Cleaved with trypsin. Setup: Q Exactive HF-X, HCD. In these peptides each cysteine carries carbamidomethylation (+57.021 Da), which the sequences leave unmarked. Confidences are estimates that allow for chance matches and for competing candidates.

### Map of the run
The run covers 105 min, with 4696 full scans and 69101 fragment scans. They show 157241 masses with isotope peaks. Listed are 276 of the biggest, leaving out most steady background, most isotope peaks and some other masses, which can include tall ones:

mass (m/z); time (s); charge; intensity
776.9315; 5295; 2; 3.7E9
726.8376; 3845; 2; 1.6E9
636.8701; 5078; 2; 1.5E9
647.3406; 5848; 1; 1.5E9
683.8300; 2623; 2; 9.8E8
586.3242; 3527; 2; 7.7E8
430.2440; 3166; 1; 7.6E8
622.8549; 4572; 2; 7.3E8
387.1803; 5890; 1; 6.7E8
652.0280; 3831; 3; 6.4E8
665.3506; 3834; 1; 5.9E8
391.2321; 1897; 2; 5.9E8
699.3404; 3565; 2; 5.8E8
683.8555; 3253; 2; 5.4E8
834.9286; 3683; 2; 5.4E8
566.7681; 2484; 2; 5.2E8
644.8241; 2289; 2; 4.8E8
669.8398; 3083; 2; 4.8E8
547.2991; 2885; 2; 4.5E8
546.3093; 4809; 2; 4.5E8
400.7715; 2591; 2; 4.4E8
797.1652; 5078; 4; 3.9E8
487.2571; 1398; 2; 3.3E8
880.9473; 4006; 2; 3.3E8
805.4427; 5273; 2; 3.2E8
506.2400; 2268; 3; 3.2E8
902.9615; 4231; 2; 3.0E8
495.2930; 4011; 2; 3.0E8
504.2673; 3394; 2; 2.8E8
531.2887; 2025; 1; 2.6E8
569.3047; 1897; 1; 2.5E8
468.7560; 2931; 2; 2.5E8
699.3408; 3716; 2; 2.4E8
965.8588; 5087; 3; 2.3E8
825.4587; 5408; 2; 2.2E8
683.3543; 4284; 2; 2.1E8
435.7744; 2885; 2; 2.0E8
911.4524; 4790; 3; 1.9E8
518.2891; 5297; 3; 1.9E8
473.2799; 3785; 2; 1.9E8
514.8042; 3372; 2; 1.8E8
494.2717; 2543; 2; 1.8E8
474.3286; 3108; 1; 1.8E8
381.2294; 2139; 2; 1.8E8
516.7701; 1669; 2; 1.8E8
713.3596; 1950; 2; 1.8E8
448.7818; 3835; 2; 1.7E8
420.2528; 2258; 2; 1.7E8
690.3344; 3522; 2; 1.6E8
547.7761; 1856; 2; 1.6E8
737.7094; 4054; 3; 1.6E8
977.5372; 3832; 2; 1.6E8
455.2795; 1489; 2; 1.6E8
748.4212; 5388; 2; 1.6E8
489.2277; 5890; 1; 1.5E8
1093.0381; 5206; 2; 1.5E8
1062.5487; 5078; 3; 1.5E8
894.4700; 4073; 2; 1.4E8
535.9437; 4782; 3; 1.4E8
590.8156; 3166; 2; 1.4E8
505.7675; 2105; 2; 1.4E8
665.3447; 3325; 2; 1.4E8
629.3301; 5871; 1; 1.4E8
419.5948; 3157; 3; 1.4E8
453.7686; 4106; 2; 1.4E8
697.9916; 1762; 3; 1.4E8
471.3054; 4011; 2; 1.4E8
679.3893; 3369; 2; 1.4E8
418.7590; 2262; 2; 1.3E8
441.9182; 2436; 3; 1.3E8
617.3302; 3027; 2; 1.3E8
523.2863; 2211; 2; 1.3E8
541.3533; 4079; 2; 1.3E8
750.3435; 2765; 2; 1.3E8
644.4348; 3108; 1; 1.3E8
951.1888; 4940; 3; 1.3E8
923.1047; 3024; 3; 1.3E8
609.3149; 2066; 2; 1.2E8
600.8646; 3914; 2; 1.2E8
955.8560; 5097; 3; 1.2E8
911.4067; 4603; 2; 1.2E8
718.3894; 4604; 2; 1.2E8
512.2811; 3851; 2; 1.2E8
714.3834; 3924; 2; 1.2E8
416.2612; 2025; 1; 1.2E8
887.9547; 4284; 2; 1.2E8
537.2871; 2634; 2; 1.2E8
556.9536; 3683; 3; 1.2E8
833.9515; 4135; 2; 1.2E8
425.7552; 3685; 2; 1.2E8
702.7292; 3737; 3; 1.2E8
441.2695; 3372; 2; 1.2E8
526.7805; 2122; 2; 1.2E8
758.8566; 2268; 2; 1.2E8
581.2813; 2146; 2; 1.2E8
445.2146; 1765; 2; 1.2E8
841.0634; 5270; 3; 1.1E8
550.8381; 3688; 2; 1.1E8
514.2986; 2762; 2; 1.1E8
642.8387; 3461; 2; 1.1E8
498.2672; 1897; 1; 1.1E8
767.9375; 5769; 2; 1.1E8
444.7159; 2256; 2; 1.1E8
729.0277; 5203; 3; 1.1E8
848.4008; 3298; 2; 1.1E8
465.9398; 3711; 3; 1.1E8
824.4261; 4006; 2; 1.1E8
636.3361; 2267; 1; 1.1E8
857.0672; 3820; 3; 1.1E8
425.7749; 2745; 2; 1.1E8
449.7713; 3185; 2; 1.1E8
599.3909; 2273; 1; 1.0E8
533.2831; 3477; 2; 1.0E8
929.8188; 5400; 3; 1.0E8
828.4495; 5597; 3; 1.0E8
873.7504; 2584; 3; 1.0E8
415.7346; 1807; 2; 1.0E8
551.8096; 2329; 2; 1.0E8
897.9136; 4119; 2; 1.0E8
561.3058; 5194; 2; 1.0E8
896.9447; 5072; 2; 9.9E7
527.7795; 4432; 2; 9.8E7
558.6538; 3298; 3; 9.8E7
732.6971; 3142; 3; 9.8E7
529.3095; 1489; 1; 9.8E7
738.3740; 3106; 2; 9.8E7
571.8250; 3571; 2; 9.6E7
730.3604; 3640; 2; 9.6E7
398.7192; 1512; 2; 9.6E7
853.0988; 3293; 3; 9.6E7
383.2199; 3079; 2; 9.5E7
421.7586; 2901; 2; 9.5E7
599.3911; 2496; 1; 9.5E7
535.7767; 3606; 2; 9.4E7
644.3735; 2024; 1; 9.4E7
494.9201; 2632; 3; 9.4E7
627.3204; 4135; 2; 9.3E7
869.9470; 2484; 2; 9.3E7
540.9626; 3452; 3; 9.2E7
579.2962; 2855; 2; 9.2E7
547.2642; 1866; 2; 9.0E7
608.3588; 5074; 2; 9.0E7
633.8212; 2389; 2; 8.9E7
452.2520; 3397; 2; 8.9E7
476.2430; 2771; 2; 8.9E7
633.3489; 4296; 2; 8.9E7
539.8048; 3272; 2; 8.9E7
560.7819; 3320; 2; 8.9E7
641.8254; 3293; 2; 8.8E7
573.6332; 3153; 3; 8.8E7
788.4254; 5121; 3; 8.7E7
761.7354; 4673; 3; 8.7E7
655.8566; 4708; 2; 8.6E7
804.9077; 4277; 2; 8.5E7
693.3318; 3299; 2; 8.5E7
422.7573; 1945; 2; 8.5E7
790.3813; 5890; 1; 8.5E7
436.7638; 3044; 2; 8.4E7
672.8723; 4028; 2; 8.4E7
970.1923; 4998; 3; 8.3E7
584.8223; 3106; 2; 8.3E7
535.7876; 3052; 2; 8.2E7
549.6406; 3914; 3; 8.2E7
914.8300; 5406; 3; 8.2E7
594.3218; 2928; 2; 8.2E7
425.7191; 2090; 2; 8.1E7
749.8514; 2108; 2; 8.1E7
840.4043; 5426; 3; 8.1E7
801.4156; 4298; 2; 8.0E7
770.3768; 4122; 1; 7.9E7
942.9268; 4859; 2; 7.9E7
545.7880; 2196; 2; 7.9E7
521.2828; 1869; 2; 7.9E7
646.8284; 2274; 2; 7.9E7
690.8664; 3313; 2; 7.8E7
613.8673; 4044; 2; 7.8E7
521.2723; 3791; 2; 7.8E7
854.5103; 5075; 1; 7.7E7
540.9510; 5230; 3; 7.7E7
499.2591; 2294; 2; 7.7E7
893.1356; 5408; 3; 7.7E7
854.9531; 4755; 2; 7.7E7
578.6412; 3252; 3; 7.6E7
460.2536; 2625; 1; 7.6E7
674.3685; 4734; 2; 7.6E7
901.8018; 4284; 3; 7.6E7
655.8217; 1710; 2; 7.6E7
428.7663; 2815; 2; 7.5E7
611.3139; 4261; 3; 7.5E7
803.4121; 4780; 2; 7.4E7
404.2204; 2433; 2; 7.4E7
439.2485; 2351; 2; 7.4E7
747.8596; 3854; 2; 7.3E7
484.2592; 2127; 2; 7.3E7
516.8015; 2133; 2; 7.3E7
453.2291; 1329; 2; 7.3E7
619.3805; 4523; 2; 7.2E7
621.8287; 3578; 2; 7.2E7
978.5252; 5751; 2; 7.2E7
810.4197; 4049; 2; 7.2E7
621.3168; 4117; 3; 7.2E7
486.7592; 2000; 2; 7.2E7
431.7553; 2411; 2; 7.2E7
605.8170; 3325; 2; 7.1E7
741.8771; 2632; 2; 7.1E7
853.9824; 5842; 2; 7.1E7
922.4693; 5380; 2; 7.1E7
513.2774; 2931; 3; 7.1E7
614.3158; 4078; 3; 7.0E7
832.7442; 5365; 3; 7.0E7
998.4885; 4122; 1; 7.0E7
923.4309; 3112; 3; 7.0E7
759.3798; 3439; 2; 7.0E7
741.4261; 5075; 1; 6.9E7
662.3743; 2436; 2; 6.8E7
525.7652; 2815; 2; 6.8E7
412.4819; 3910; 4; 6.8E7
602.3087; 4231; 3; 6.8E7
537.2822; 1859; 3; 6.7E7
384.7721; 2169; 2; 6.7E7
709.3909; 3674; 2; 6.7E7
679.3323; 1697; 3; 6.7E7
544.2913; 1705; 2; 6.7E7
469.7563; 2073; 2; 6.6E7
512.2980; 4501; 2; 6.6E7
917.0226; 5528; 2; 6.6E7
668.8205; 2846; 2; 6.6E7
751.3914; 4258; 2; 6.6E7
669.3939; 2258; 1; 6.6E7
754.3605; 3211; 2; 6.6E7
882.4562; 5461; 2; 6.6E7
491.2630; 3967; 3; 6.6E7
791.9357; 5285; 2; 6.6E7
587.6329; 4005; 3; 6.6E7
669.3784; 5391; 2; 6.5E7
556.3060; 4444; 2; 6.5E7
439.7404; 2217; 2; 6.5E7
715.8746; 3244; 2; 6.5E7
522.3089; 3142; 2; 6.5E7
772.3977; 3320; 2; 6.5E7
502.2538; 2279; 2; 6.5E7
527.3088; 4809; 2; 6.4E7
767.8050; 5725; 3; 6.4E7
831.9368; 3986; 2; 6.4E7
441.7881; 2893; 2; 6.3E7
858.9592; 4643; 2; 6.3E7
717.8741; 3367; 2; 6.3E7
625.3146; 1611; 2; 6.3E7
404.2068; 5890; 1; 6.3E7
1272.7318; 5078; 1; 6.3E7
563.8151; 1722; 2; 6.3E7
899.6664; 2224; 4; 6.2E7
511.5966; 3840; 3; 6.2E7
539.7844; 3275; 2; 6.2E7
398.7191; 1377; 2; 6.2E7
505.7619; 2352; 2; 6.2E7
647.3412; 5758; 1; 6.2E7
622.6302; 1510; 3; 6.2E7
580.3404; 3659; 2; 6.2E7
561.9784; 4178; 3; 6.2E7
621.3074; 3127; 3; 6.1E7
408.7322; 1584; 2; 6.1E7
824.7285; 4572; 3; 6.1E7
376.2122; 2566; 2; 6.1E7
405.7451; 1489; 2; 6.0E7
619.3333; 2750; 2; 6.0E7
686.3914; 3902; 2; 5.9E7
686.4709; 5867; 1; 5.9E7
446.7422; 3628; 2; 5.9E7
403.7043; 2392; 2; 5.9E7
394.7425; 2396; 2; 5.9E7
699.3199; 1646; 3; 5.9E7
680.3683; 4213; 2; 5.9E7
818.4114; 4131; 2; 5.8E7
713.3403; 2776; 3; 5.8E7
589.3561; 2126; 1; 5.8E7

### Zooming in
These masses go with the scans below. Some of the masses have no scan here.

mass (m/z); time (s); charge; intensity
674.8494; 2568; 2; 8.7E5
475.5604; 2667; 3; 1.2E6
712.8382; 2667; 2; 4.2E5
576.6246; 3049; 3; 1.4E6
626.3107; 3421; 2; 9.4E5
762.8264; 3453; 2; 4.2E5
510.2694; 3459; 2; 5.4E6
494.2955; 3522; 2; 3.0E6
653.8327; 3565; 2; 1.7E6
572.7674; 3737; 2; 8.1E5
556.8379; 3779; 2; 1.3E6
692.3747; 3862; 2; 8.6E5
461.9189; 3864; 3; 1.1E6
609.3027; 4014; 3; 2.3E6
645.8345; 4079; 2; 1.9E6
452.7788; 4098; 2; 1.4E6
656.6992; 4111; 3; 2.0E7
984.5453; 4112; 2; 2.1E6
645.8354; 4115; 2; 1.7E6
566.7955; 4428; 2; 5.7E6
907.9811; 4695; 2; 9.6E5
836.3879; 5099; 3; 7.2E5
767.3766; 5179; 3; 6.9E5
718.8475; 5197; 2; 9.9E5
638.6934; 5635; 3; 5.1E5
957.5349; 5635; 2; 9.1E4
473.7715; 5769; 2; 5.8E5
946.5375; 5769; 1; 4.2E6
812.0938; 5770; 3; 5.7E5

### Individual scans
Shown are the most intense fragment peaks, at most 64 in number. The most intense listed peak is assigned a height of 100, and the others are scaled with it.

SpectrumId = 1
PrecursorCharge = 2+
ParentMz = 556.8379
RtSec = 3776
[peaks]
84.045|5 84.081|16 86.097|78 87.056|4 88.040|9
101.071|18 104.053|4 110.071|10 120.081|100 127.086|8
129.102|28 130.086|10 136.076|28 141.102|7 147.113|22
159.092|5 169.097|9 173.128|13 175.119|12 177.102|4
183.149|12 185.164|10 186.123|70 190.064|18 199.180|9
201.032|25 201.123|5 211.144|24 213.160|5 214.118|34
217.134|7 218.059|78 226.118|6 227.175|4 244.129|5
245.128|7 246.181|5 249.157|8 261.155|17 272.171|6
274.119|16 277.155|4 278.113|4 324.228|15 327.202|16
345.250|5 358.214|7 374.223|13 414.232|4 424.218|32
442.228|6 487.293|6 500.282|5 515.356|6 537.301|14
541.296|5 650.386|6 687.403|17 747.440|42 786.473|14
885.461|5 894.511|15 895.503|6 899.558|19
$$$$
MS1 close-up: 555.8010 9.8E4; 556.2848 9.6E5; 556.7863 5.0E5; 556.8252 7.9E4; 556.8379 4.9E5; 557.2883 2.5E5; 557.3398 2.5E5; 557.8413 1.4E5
Peak annotations:
ion	m/z
imm(K-NH3)	84.081
imm(L/I)	86.097
a(1)	87.056
imm(D)	88.040
y(1)-H2O	129.102
y(1)-NH3	130.086
y(1)	147.113
a(2)	186.123
b(2)	214.118
y(2)	246.181
b(3)	327.202
y(3)	345.250
y(5)	515.356
y(7)	687.403
y(8)	786.473
y(9)	899.558
ID: NVLVGDGLVVK
Confidence: near certain
Alternatives: n/a

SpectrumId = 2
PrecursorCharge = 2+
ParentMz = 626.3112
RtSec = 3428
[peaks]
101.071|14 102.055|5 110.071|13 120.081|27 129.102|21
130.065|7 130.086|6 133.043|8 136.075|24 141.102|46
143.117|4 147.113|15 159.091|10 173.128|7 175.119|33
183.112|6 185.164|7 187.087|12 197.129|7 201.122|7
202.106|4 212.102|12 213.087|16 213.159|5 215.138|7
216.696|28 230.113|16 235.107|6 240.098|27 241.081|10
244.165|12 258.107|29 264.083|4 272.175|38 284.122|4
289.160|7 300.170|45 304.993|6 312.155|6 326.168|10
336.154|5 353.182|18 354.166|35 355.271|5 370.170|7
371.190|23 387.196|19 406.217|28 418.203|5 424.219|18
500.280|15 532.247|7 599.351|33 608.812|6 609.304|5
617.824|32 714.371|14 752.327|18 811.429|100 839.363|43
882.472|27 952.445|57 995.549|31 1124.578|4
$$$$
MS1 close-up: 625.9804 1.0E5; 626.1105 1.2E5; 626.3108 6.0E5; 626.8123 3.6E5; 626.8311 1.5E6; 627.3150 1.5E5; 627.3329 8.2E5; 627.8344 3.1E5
Peak annotations:
ion	m/z
imm(E)	102.055
imm(Y)	136.075
imm(W)	159.091
y(1)	175.119
a(2)	272.175
y(2)	289.160
b(2)	300.170
y(3)	418.203
b(4)	500.280
y(4)	532.247
y(6)	752.327
y(7)	839.363
y(8)	952.445
ID: LWLSGYNENR
Confidence: near certain
Alternatives: n/a

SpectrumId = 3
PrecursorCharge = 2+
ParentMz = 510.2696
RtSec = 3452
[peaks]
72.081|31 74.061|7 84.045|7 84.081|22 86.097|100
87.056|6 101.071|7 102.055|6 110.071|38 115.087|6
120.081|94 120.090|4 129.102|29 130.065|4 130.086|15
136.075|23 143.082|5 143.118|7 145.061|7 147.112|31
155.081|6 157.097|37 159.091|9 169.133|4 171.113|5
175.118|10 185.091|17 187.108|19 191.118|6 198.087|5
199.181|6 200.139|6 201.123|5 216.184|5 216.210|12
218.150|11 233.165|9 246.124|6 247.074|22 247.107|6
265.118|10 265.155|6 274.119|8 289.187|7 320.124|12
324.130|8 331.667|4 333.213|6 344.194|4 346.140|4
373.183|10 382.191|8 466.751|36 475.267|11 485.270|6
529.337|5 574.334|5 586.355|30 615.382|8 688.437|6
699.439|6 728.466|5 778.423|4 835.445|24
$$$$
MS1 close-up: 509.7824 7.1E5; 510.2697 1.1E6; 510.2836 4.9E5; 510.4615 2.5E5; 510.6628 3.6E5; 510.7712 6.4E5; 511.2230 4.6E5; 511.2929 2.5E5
Peak annotations:
ion	m/z
imm(V)	72.081
imm(K-NH3)	84.081
imm(F)	120.081
y(1)-H2O	129.102
y(1)-NH3	130.086
y(1)	147.112
a(2)	157.097
imm(W)	159.091
b(2)	185.091
y(2)-H2O	200.139
y(2)-NH3	201.123
y(2)	218.150
y(3)	289.187
y(9)^2	466.751
y(4)	475.267
y(5)	574.334
y(7)	778.423
y(8)	835.445
ID: SPGGFVWAAK
Confidence: near certain
Alternatives: n/a

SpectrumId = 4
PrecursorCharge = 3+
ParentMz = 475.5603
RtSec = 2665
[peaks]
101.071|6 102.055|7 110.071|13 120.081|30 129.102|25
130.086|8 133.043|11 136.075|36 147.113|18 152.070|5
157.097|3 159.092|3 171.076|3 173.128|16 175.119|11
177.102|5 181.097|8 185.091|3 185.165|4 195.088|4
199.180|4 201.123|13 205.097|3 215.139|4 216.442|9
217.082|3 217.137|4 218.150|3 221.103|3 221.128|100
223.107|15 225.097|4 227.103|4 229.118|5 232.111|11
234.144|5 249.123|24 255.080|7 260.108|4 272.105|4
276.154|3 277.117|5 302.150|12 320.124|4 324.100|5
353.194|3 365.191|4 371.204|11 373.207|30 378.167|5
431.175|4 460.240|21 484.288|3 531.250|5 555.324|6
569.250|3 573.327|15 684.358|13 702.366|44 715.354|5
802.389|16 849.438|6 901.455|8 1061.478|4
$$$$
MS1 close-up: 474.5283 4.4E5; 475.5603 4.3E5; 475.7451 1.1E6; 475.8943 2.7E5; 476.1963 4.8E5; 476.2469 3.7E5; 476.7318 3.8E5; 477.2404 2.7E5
Peak annotations:
ion	m/z
imm(H)	110.071
y(1)-H2O	129.102
y(1)-NH3	130.086
imm(C(cam))	133.043
imm(Y)	136.075
y(1)	147.113
a(2)	173.128
y(3)-H2O^2	177.102
b(2)	201.123
y(2)	234.144
y(3)-H2O	353.194
y(3)	371.204
y(4)	484.288
y(9)^2	531.250
y(5)	555.324
y(6)	715.354
y(7)	802.389
y(8)	901.455
y(9)	1061.478
ID: LSYCVSCAIHSK
Confidence: near certain
Alternatives: n/a
Another precursor seems to contribute: TFEISPEK (2+), giving b(2) 249.123, y(2) 276.154, y(3) 373.207, b(3) 378.167, y(4) 460.240, y(5) 573.327, y(6) 702.366, y(7) 849.438

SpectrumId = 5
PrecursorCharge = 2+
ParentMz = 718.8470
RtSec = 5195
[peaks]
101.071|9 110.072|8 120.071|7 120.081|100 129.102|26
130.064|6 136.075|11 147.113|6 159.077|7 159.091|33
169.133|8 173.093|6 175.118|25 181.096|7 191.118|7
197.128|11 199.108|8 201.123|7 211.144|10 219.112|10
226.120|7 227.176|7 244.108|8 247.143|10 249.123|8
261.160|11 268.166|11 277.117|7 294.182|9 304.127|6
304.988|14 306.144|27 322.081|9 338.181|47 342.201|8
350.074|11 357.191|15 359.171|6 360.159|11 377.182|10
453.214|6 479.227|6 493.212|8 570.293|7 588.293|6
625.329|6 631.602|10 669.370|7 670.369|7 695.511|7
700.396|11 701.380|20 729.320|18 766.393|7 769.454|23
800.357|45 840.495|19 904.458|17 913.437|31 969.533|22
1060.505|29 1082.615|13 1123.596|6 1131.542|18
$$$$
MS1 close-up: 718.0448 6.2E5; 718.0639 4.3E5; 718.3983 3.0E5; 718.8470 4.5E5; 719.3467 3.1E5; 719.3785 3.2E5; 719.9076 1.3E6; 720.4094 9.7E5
Peak annotations: none
ID: no reliable match

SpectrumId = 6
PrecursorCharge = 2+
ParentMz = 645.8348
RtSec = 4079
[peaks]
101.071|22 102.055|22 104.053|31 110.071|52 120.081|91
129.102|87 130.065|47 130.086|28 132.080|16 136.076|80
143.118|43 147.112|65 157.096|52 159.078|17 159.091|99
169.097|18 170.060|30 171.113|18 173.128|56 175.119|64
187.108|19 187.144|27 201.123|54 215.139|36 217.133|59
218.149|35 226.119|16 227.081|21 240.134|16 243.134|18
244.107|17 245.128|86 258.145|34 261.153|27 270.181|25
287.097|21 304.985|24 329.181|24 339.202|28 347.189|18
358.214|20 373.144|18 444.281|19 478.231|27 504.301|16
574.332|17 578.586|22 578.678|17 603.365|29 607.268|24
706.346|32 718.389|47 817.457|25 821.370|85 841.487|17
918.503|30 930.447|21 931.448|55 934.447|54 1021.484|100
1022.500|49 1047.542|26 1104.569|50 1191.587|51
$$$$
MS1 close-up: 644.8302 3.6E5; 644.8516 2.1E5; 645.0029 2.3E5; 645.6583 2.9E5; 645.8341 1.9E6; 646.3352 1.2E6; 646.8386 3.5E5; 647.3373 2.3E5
Peak annotations:
ion	m/z
imm(E)	102.055
imm(M)	104.053
a(2)	129.102
y(1)-NH3	130.086
y(1)	147.112
b(2)	157.096
y(2)-NH3	201.123
y(2)	218.149
GLS-H2O internal	240.134
GLS internal	258.145
b(3)	270.181
y(3)-H2O	329.181
b(4)-H2O	339.202
y(3)	347.189
y(4)	478.231
y(5)	607.268
y(6)	706.346
y(7)	821.370
y(8)	934.447
y(9)	1021.484
y(11)	1191.587
ID: VGLSLDVEMEAK
Confidence: near certain
Alternatives: n/a

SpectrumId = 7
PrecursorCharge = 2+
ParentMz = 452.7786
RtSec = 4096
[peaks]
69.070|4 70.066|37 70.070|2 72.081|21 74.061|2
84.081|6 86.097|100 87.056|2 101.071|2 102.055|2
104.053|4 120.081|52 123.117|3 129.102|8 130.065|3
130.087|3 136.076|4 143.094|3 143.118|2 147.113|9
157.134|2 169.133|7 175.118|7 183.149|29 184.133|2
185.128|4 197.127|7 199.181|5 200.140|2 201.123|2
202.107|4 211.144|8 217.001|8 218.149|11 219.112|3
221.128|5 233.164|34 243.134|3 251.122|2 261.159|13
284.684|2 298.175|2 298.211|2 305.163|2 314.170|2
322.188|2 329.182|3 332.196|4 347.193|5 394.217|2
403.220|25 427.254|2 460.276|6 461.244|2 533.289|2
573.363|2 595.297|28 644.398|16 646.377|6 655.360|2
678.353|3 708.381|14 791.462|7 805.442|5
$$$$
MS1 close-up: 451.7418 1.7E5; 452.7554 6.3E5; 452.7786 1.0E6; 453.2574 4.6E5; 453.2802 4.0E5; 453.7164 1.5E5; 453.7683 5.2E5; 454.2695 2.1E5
Peak annotations:
ion	m/z
imm(K-NH3)	84.081
imm(L/I)	86.097
imm(E)	102.055
imm(F)	120.081
y(1)-H2O	129.102
y(1)-NH3	130.087
y(1)	147.113
AI-CO internal	157.134
AI internal	185.128
y(2)-H2O	200.140
y(2)-NH3	201.123
y(2)	218.149
FA internal	219.112
a(2)	233.164
LE internal	243.134
b(2)	261.159
AIL internal	298.211
LEA internal	314.170
y(3)-H2O	329.182
b(3)	332.196
y(3)	347.193
AILE internal	427.254
y(4)	460.276
y(5)	573.363
y(6)	644.398
y(7)	791.462
ID: IFAILEAK
Confidence: near certain
Alternatives: n/a

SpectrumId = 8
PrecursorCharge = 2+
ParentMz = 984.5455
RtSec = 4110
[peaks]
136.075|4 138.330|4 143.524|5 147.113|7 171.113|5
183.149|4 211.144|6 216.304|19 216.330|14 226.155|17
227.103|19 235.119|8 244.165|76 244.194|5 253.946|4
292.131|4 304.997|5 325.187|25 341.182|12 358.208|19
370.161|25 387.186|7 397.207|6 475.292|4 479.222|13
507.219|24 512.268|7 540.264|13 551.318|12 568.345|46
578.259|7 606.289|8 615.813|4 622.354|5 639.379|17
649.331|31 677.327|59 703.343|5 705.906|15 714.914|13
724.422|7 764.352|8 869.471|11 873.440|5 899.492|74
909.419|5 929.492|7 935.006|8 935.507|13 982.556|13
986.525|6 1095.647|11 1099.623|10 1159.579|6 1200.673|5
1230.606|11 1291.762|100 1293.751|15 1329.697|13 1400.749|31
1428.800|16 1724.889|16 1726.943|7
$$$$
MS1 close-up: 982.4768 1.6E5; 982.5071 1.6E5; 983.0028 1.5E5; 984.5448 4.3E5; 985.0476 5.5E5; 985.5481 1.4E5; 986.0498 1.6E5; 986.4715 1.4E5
Peak annotations:
ion	m/z
y(1)	147.113
b(2)	171.113
PL-CO internal	183.149
PL internal	211.144
y(2)-H2O	226.155
PE internal	227.103
HP internal	235.119
y(2)	244.165
PLN internal	325.187
y(3)-NH3	341.182
y(3)	358.208
PEE[Methyl] internal	370.161
b(4)	397.207
PEE[Methyl]H internal	507.219
a(5)	512.268
b(5)	540.264
y(5)-NH3	551.318
y(5)	568.345
y(6)-NH3	622.354
y(6)	639.379
a(6)	649.331
b(6)	677.327
PEE[Methyl]HPV internal	703.343
y(13)-H2O^2	705.906
y(13)^2	714.914
y(8)	869.471
b(8)	873.440
y(16)^2	899.492
y(17)^2	935.006
y(17)^2 13C	935.507
y(9)	982.556
b(9)	986.525
y(10)	1095.647
b(10)	1099.623
b(11)	1200.673
y(12)	1291.762
b(12)	1329.697
b(13)	1400.749
y(13)	1428.800
ID: VAPEE[Methyl]HPVLLTEAPLNPK
Confidence: very likely
Alternatives: VAPE[Methyl]EHPVLLTEAPLNPK (long shot)

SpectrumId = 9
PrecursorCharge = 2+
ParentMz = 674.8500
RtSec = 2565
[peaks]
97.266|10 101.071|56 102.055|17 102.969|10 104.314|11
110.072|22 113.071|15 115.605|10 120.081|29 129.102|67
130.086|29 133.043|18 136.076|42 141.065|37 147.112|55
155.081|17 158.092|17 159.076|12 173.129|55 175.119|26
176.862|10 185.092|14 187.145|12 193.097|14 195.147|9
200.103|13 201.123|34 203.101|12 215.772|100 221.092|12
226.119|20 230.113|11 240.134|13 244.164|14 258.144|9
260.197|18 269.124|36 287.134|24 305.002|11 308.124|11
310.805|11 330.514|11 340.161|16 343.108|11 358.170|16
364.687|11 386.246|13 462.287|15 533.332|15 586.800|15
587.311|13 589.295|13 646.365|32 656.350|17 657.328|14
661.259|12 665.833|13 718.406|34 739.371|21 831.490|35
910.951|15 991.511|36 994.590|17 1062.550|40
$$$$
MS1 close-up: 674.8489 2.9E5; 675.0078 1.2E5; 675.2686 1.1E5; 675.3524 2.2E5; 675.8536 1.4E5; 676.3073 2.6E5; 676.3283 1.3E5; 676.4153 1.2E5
Peak annotations:
ion	m/z
imm(Q)	101.071
y(1)-H2O	129.102
y(1)-NH3	130.086
imm(C(cam))	133.043
b(2)-H2O	141.065
y(1)	147.112
b(2)	159.076
y(2)	260.197
b(3)-H2O	269.124
b(3)	287.134
b(4)-H2O	340.161
b(4)	358.170
y(4)	462.287
y(5)	533.332
y(11)-H2O^2	586.800
y(11)-NH3^2	587.311
parent-H2O^2	665.833
y(7)	718.406
y(8)	831.490
y(9)	991.511
y(10)	1062.550
ID: GTQACINAATTIK
Confidence: near certain
Alternatives: n/a

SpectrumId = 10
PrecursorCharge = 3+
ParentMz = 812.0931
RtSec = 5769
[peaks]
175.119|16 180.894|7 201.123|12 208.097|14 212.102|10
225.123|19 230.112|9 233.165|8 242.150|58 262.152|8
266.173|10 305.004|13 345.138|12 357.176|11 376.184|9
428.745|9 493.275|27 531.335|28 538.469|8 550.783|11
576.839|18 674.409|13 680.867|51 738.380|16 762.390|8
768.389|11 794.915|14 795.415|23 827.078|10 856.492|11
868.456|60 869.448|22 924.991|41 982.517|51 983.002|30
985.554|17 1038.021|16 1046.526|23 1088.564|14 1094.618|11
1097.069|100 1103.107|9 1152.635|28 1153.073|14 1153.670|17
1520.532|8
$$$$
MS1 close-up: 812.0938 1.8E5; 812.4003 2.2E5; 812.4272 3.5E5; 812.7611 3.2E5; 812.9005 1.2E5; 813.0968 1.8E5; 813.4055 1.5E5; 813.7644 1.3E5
Peak annotations: none
ID: no reliable match

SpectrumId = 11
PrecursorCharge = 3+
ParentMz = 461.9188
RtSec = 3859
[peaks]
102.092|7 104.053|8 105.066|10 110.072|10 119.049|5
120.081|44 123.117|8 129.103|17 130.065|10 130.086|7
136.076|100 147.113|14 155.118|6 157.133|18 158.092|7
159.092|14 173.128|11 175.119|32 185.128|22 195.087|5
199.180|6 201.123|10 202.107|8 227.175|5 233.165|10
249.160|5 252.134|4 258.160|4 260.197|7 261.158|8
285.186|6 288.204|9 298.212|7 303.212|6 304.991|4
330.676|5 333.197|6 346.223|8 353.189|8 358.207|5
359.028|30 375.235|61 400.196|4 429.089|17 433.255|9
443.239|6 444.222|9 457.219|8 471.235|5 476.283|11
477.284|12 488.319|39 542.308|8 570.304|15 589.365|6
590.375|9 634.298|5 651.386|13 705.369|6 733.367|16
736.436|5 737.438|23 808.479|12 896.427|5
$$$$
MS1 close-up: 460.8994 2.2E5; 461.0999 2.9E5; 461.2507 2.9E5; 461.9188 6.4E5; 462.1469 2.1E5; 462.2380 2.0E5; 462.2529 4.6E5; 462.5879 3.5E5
Peak annotations:
ion	m/z
imm(H)	110.072
imm(Y)	136.076
y(1)-NH3	158.092
y(1)	175.119
y(2)	288.204
y(3)-NH3	358.207
y(3)	375.235
b(3)	400.196
b(4)	457.219
YHGL internal	471.235
y(4)	488.319
a(5)	542.308
b(5)	570.304
y(5)	651.386
a(6)	705.369
b(6)	733.367
b(7)	896.427
ID: VYHGLYYLSIR
Confidence: near certain
Alternatives: n/a

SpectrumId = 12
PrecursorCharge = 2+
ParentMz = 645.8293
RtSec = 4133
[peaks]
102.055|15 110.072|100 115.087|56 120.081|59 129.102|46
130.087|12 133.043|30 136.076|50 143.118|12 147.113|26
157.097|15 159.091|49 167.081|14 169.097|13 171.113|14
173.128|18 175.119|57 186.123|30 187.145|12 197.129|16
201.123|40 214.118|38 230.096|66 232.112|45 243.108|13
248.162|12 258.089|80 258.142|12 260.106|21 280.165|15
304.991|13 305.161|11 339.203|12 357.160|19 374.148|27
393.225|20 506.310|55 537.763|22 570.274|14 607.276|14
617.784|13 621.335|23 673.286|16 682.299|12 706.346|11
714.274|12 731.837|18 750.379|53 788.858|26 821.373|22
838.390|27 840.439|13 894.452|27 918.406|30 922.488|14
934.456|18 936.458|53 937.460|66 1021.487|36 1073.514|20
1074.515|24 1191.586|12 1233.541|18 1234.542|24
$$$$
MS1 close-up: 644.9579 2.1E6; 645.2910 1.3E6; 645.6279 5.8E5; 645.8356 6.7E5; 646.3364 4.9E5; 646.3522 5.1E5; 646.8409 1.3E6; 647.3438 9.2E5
Same precursor as scan 6. The peaks in common include that scan's b(2), y(1), y(5), y(6), y(7), y(8), y(9) and y(11).
Peak annotations:
ion	m/z
imm(E)	102.055
a(2)	129.102
y(1)-NH3	130.087
y(1)	147.113
b(2)	157.097
y(2)-NH3	201.123
b(4)-H2O	339.203
y(5)	607.276
y(6)	706.346
y(7)	821.373
y(8)	934.456
y(9)	1021.487
b(10)	1073.514
b(10) 13C	1074.515
y(11)	1191.586
ID: VGLSLDVEMEAK
Confidence: very likely
Alternatives: n/a

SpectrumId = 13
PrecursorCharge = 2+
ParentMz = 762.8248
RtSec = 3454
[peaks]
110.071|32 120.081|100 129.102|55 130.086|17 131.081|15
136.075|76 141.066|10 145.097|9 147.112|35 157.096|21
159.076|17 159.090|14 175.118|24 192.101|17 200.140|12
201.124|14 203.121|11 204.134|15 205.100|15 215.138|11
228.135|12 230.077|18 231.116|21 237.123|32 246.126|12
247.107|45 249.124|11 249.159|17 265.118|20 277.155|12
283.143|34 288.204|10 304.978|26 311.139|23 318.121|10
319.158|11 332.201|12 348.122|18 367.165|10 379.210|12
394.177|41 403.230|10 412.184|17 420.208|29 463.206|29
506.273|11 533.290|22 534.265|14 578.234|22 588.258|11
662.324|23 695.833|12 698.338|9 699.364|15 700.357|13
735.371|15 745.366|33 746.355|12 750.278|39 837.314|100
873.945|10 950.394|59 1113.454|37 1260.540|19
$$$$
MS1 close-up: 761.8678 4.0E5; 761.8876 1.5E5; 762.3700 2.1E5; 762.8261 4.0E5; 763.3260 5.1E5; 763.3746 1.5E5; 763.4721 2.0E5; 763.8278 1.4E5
Peak annotations:
ion	m/z
imm(F)	120.081
imm(Y)	136.075
y(1)	175.118
LS internal	201.124
a(2)	237.123
b(2)-H2O	247.107
TF internal	249.124
YL-CO internal	249.159
b(2)	265.118
YL internal	277.155
FY-CO internal	283.143
FY internal	311.139
y(2)-NH3	318.121
b(3)-H2O	394.177
b(3)	412.184
y(3)	463.206
y(4)	578.234
y(6)	750.278
y(7)	837.314
y(8)	950.394
y(9)	1113.454
y(10)	1260.540
ID: YTFYLSGDDQCR
Confidence: near certain
Alternatives: n/a

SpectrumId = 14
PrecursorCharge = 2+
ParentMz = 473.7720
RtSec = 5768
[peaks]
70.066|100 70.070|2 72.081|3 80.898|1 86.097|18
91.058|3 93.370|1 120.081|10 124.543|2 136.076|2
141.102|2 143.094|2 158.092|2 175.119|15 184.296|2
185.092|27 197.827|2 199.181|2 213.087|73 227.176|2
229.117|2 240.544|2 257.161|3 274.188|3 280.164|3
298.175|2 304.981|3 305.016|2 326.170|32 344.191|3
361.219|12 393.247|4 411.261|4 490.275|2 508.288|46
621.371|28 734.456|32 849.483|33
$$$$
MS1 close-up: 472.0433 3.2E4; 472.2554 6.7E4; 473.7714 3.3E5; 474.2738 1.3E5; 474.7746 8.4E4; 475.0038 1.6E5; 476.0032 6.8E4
Peak annotations:
ion	m/z
imm(P)	70.066
imm(V)	72.081
imm(L/I)	86.097
imm(F)	120.081
y(1)-NH3	158.092
y(1)	175.119
a(2)	185.092
LL-CO internal	199.181
b(2)	213.087
LL internal	227.176
DL internal	229.117
y(2)-NH3	257.161
y(2)	274.188
a(3)	298.175
b(3)	326.170
y(3)-NH3	344.191
y(3)	361.219
y(4)-H2O	490.275
y(4)	508.288
y(5)	621.371
y(6)	734.456
y(7)	849.483
ID: PDLLFSVR
Confidence: near certain
Alternatives: n/a

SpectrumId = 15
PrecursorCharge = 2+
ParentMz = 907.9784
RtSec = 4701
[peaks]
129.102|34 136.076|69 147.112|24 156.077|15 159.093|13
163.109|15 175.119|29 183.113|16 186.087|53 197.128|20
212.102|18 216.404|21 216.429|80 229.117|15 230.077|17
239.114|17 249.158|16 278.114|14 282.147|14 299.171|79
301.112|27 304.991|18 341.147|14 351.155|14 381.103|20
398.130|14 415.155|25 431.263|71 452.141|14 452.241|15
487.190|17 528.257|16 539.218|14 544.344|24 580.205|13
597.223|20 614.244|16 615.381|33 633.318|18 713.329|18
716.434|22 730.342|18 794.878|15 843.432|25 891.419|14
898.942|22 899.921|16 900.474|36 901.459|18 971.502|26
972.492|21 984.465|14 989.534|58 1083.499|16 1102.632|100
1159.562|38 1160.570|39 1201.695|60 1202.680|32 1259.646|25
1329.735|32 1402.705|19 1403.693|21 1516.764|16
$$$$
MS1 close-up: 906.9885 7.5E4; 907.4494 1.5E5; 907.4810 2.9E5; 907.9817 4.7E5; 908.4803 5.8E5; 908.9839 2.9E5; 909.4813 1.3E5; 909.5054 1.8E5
Peak annotations: none
ID: unidentified

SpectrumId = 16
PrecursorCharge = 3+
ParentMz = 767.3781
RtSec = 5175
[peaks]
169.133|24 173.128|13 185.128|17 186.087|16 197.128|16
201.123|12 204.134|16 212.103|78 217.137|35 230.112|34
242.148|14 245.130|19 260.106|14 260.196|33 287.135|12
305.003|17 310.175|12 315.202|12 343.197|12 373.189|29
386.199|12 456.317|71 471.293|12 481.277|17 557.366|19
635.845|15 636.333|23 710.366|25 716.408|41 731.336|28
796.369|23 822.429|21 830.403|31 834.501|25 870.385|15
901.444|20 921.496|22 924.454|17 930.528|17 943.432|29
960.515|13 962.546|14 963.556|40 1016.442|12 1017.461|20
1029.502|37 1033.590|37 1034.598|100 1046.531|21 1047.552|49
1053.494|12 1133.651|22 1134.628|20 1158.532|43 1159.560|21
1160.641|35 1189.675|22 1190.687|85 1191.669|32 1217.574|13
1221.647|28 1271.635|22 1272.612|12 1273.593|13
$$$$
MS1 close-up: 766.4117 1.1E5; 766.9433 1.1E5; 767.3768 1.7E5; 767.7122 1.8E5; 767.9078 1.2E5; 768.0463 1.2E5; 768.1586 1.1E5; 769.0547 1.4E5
Peak annotations:
ion	m/z
y(2)	310.175
a(3)	315.202
b(3)	343.197
b(6)	731.336
y(6)	796.369
b(7)	830.403
b(8)	901.444
y(7)	943.432
b(9)	1029.502
y(8)-H2O	1053.494
y(9)	1158.532
ID: KDVMQEVAQLSQFDEELYK
Confidence: near certain
Alternatives: n/a
Another precursor seems to contribute: GTALGVAEYLTPVLK (2+), giving b(3) 230.112, y(2) 260.196, y(4) 456.317, y(5) 557.366, y(8) 962.546, y(9) 1033.590, y(11) 1189.675

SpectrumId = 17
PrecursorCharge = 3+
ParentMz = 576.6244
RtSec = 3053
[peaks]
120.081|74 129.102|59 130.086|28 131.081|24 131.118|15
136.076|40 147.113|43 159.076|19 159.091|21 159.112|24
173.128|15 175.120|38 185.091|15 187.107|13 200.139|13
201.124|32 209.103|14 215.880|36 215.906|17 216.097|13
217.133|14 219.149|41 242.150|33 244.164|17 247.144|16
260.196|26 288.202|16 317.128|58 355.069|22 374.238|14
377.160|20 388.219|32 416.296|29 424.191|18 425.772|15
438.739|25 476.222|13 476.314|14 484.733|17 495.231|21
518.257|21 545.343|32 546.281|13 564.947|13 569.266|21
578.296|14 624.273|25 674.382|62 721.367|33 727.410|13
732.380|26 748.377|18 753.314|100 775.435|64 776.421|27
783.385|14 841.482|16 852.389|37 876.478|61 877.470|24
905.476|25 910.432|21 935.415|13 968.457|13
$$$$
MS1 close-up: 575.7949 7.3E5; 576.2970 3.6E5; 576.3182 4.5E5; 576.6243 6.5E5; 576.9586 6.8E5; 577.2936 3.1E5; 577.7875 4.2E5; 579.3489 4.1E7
Peak annotations:
ion	m/z
y(1)-H2O	129.102
y(1)-NH3	130.086
a(2)	131.081
y(1)	147.113
b(2)	159.076
VT-CO internal	173.128
y(3)-NH3^2	200.139
VT internal	201.124
HA internal	209.103
b(7)^2	377.160
y(6)^2	388.219
y(3)	416.296
b(4)	424.191
y(7)^2	438.739
b(5)	495.231
y(4)	545.343
b(6)	624.273
y(5)	674.382
y(12)^2	721.367
b(7)	753.314
y(6)	775.435
b(8)	852.389
y(7)	876.478
b(9)-H2O	935.415
ID: SAQHAEEVTTEELRK
Confidence: near certain
Alternatives: n/a

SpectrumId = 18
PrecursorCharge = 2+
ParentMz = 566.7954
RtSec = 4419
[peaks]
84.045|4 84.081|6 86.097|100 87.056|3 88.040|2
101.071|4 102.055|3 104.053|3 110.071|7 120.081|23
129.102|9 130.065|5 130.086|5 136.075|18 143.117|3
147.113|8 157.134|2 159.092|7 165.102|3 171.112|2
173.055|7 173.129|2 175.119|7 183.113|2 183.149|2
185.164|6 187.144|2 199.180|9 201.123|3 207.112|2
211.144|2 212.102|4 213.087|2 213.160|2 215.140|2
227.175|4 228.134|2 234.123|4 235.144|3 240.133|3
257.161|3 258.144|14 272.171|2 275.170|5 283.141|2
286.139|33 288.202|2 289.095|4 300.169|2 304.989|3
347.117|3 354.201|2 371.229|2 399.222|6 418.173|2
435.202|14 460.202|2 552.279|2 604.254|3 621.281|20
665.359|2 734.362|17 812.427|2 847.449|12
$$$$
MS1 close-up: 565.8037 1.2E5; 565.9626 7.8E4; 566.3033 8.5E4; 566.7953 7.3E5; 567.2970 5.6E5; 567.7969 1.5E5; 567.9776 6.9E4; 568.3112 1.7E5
Peak annotations:
ion	m/z
imm(Q-NH3)	84.045
imm(K-NH3)	84.081
imm(L/I)	86.097
a(1)	88.040
imm(Q)	101.071
y(1)-H2O	129.102
y(1)-NH3	130.086
GL-CO internal	143.117
y(1)	147.113
imm(W)	159.092
GL internal	171.112
b(2)	173.055
LL-CO internal	199.180
LL internal	227.175
y(2)-H2O	257.161
a(3)	258.144
y(2)	275.170
b(3)	286.139
CQ internal	289.095
LW internal	300.169
WC internal	347.117
a(4)	371.229
b(4)	399.222
y(3)-NH3	418.173
y(3)	435.202
LWC internal	460.202
y(4)-NH3	604.254
y(4)	621.281
y(5)	734.362
y(6)	847.449
ID: DGLLLWCQK
Confidence: near certain
Alternatives: n/a

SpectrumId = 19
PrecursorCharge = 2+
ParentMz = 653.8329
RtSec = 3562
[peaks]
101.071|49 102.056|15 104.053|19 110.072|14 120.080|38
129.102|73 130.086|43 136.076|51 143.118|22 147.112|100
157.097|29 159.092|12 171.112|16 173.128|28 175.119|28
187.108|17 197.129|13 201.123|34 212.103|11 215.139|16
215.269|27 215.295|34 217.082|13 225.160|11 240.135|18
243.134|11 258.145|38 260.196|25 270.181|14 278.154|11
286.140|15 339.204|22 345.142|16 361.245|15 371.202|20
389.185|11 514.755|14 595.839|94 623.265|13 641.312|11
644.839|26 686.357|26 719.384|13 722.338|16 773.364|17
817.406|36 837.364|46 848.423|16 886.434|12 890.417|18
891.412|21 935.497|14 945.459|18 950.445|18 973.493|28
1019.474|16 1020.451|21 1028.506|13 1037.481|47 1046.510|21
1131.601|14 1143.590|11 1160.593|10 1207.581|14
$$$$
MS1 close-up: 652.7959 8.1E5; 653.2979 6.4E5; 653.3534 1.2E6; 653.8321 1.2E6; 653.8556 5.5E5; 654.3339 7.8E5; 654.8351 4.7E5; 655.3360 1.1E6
Against scan 6, this peptide measures about 16.00 Da heavier. The peaks in common include that scan's b(2), b(3) and y(1). Moved by the same mass: that scan's y(5) to 623.265, y(6) to 722.338, y(7) to 837.364, y(8) to 950.445, y(9) to 1037.481.
Peak annotations:
ion	m/z
imm(E)	102.056
imm(M)	104.053
a(2)	129.102
y(1)-NH3	130.086
y(1)	147.112
b(2)	157.097
y(2)-NH3	201.123
GLS-H2O internal	240.135
GLS internal	258.145
b(3)	270.181
b(4)-H2O	339.204
y(5)	623.265
y(6)	722.338
y(7)-CH4SO	773.364
y(7)	837.364
y(8)	950.445
y(9)-H2O	1019.474
y(9)-NH3	1020.451
y(9)	1037.481
y(11)-CH4SO	1143.590
y(11)	1207.581
ID: VGLSLDVEM[Oxidation]EAK
Confidence: near certain
Alternatives: n/a

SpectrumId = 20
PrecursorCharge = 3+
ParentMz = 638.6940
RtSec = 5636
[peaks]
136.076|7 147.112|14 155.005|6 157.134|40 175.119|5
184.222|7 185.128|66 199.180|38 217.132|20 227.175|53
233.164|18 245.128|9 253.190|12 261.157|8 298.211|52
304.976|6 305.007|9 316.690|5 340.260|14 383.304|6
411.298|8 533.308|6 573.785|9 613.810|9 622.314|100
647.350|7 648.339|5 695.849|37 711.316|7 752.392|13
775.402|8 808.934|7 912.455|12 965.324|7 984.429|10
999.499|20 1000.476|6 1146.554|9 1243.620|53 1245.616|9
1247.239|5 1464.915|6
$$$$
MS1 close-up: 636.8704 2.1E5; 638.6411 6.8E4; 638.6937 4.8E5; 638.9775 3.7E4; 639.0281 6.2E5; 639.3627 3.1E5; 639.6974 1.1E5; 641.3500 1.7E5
Peak annotations:
ion	m/z
y(1)	147.112
a(2)	157.134
b(2)	185.128
LL-CO internal	199.180
FP-CO internal	217.132
LL internal	227.175
LF-CO internal	233.164
FP internal	245.128
LF internal	261.157
b(3)	298.211
LLL internal	340.260
a(4)	383.304
b(4)	411.298
y(4)	533.308
y(9)^2	573.785
y(10)-NH3^2	613.810
y(10)^2	622.314
y(5)	647.350
y(11)^2	695.849
PFSHQN internal	711.316
y(12)^2	752.392
y(6)	775.402
y(13)^2	808.934
y(7)	912.455
y(8)	999.499
y(9)	1146.554
y(10)	1243.620
ID: LALLLFPFSHQNWSIK
Confidence: near certain
Alternatives: n/a

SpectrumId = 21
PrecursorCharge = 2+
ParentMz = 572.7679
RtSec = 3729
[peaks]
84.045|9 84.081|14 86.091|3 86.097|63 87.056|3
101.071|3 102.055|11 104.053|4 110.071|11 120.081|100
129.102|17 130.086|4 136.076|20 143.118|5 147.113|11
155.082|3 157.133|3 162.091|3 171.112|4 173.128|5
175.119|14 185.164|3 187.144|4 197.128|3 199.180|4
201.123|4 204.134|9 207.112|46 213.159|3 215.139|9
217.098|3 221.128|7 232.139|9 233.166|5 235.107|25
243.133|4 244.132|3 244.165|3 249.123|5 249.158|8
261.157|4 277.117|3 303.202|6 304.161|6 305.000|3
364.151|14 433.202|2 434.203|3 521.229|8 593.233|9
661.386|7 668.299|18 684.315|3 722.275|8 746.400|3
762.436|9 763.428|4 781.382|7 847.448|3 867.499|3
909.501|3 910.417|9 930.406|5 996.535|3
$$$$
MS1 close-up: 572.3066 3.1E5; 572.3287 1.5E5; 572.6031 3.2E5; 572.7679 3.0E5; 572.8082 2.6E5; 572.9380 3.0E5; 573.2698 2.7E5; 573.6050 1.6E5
Peak annotations:
ion	m/z
imm(E-H2O)	84.045
imm(L/I)	86.097
imm(E)	102.055
imm(F)	120.081
y(1)	175.119
a(2)	207.112
EI-CO internal	215.139
b(2)-H2O	217.098
y(2)	232.139
IF-CO internal	233.166
b(2)	235.107
EI internal	243.133
FE-CO internal	249.123
IF internal	261.157
FE internal	277.117
b(3)	364.151
y(4)	434.203
y(5)	521.229
y(6)	668.299
y(7)	781.382
y(8)	910.417
ID: SFEIFSSDGR
Confidence: near certain
Alternatives: n/a

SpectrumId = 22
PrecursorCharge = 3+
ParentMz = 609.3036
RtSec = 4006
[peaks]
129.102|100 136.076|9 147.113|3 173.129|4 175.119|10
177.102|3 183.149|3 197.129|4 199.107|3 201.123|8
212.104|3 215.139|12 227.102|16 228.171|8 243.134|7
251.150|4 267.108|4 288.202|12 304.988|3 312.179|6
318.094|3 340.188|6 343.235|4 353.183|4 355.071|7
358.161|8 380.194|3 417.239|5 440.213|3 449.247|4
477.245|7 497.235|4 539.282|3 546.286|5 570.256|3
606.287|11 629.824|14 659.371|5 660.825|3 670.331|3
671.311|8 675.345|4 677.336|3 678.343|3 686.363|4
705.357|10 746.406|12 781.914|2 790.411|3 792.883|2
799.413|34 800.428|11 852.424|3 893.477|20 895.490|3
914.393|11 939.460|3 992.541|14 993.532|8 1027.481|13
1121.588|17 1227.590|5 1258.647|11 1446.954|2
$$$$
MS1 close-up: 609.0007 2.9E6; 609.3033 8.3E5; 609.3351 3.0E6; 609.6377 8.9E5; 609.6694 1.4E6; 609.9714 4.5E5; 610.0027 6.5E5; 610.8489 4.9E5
Peak annotations:
ion	m/z
y(1)	175.119
a(2)	215.139
b(2)	243.134
y(2)	312.179
b(3)	358.161
y(4)	570.256
y(5)	671.311
y(11)^2	678.343
b(7)	799.413
b(8)-NH3	895.490
y(7)	914.393
y(8)	1027.481
y(10)	1227.590
ID: IEDLQTVLNETEEHR
Confidence: near certain
Alternatives: n/a

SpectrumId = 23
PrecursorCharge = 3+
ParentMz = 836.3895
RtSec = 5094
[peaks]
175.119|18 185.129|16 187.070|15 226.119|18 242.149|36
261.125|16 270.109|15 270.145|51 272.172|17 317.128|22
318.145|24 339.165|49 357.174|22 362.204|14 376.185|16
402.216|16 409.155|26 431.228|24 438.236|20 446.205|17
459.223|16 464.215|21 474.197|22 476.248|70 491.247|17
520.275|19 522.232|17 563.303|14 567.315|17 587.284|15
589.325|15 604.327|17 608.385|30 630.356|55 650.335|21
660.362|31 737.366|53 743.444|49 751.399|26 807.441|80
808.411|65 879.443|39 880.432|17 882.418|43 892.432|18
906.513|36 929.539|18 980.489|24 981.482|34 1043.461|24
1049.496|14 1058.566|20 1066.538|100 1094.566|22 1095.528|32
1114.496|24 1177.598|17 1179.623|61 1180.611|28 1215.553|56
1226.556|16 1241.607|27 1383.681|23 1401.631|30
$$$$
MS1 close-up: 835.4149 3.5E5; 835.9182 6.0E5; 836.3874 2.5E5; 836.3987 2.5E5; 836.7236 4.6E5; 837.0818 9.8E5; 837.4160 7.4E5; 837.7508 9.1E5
Peak annotations: none
ID: unassigned
Seems to contain ions of: TGEGFLCVFAINNTK (2+), giving y(3) 362.204, y(4) 476.248, y(7) 807.441, y(9) 1066.538, y(10) 1179.623

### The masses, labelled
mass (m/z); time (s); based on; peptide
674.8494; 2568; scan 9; GTQACINAATTIK
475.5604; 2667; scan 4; LSYCVSCAIHSK
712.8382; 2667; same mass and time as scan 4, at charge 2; LSYCVSCAIHSK
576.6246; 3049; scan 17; SAQHAEEVTTEELRK
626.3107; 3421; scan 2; LWLSGYNENR
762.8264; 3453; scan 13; YTFYLSGDDQCR
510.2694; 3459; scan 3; SPGGFVWAAK
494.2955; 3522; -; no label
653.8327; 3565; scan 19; VGLSLDVEM[Oxidation]EAK
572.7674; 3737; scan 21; SFEIFSSDGR
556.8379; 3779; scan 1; NVLVGDGLVVK
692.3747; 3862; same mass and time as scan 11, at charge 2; VYHGLYYLSIR
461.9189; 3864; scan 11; VYHGLYYLSIR
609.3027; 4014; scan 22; IEDLQTVLNETEEHR
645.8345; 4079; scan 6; VGLSLDVEMEAK
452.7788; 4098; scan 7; IFAILEAK
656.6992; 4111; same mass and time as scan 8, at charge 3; VAPEE[Methyl]HPVLLTEAPLNPK (site uncertain)
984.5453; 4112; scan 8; VAPEE[Methyl]HPVLLTEAPLNPK (site uncertain)
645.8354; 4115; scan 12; VGLSLDVEMEAK
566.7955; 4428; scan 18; DGLLLWCQK
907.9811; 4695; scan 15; no label
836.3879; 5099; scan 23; no label
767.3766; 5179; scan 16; KDVMQEVAQLSQFDEELYK
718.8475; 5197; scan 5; no label
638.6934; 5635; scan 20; LALLLFPFSHQNWSIK
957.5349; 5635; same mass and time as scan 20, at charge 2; LALLLFPFSHQNWSIK
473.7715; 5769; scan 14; PDLLFSVR
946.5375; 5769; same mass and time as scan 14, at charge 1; PDLLFSVR
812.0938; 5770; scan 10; no label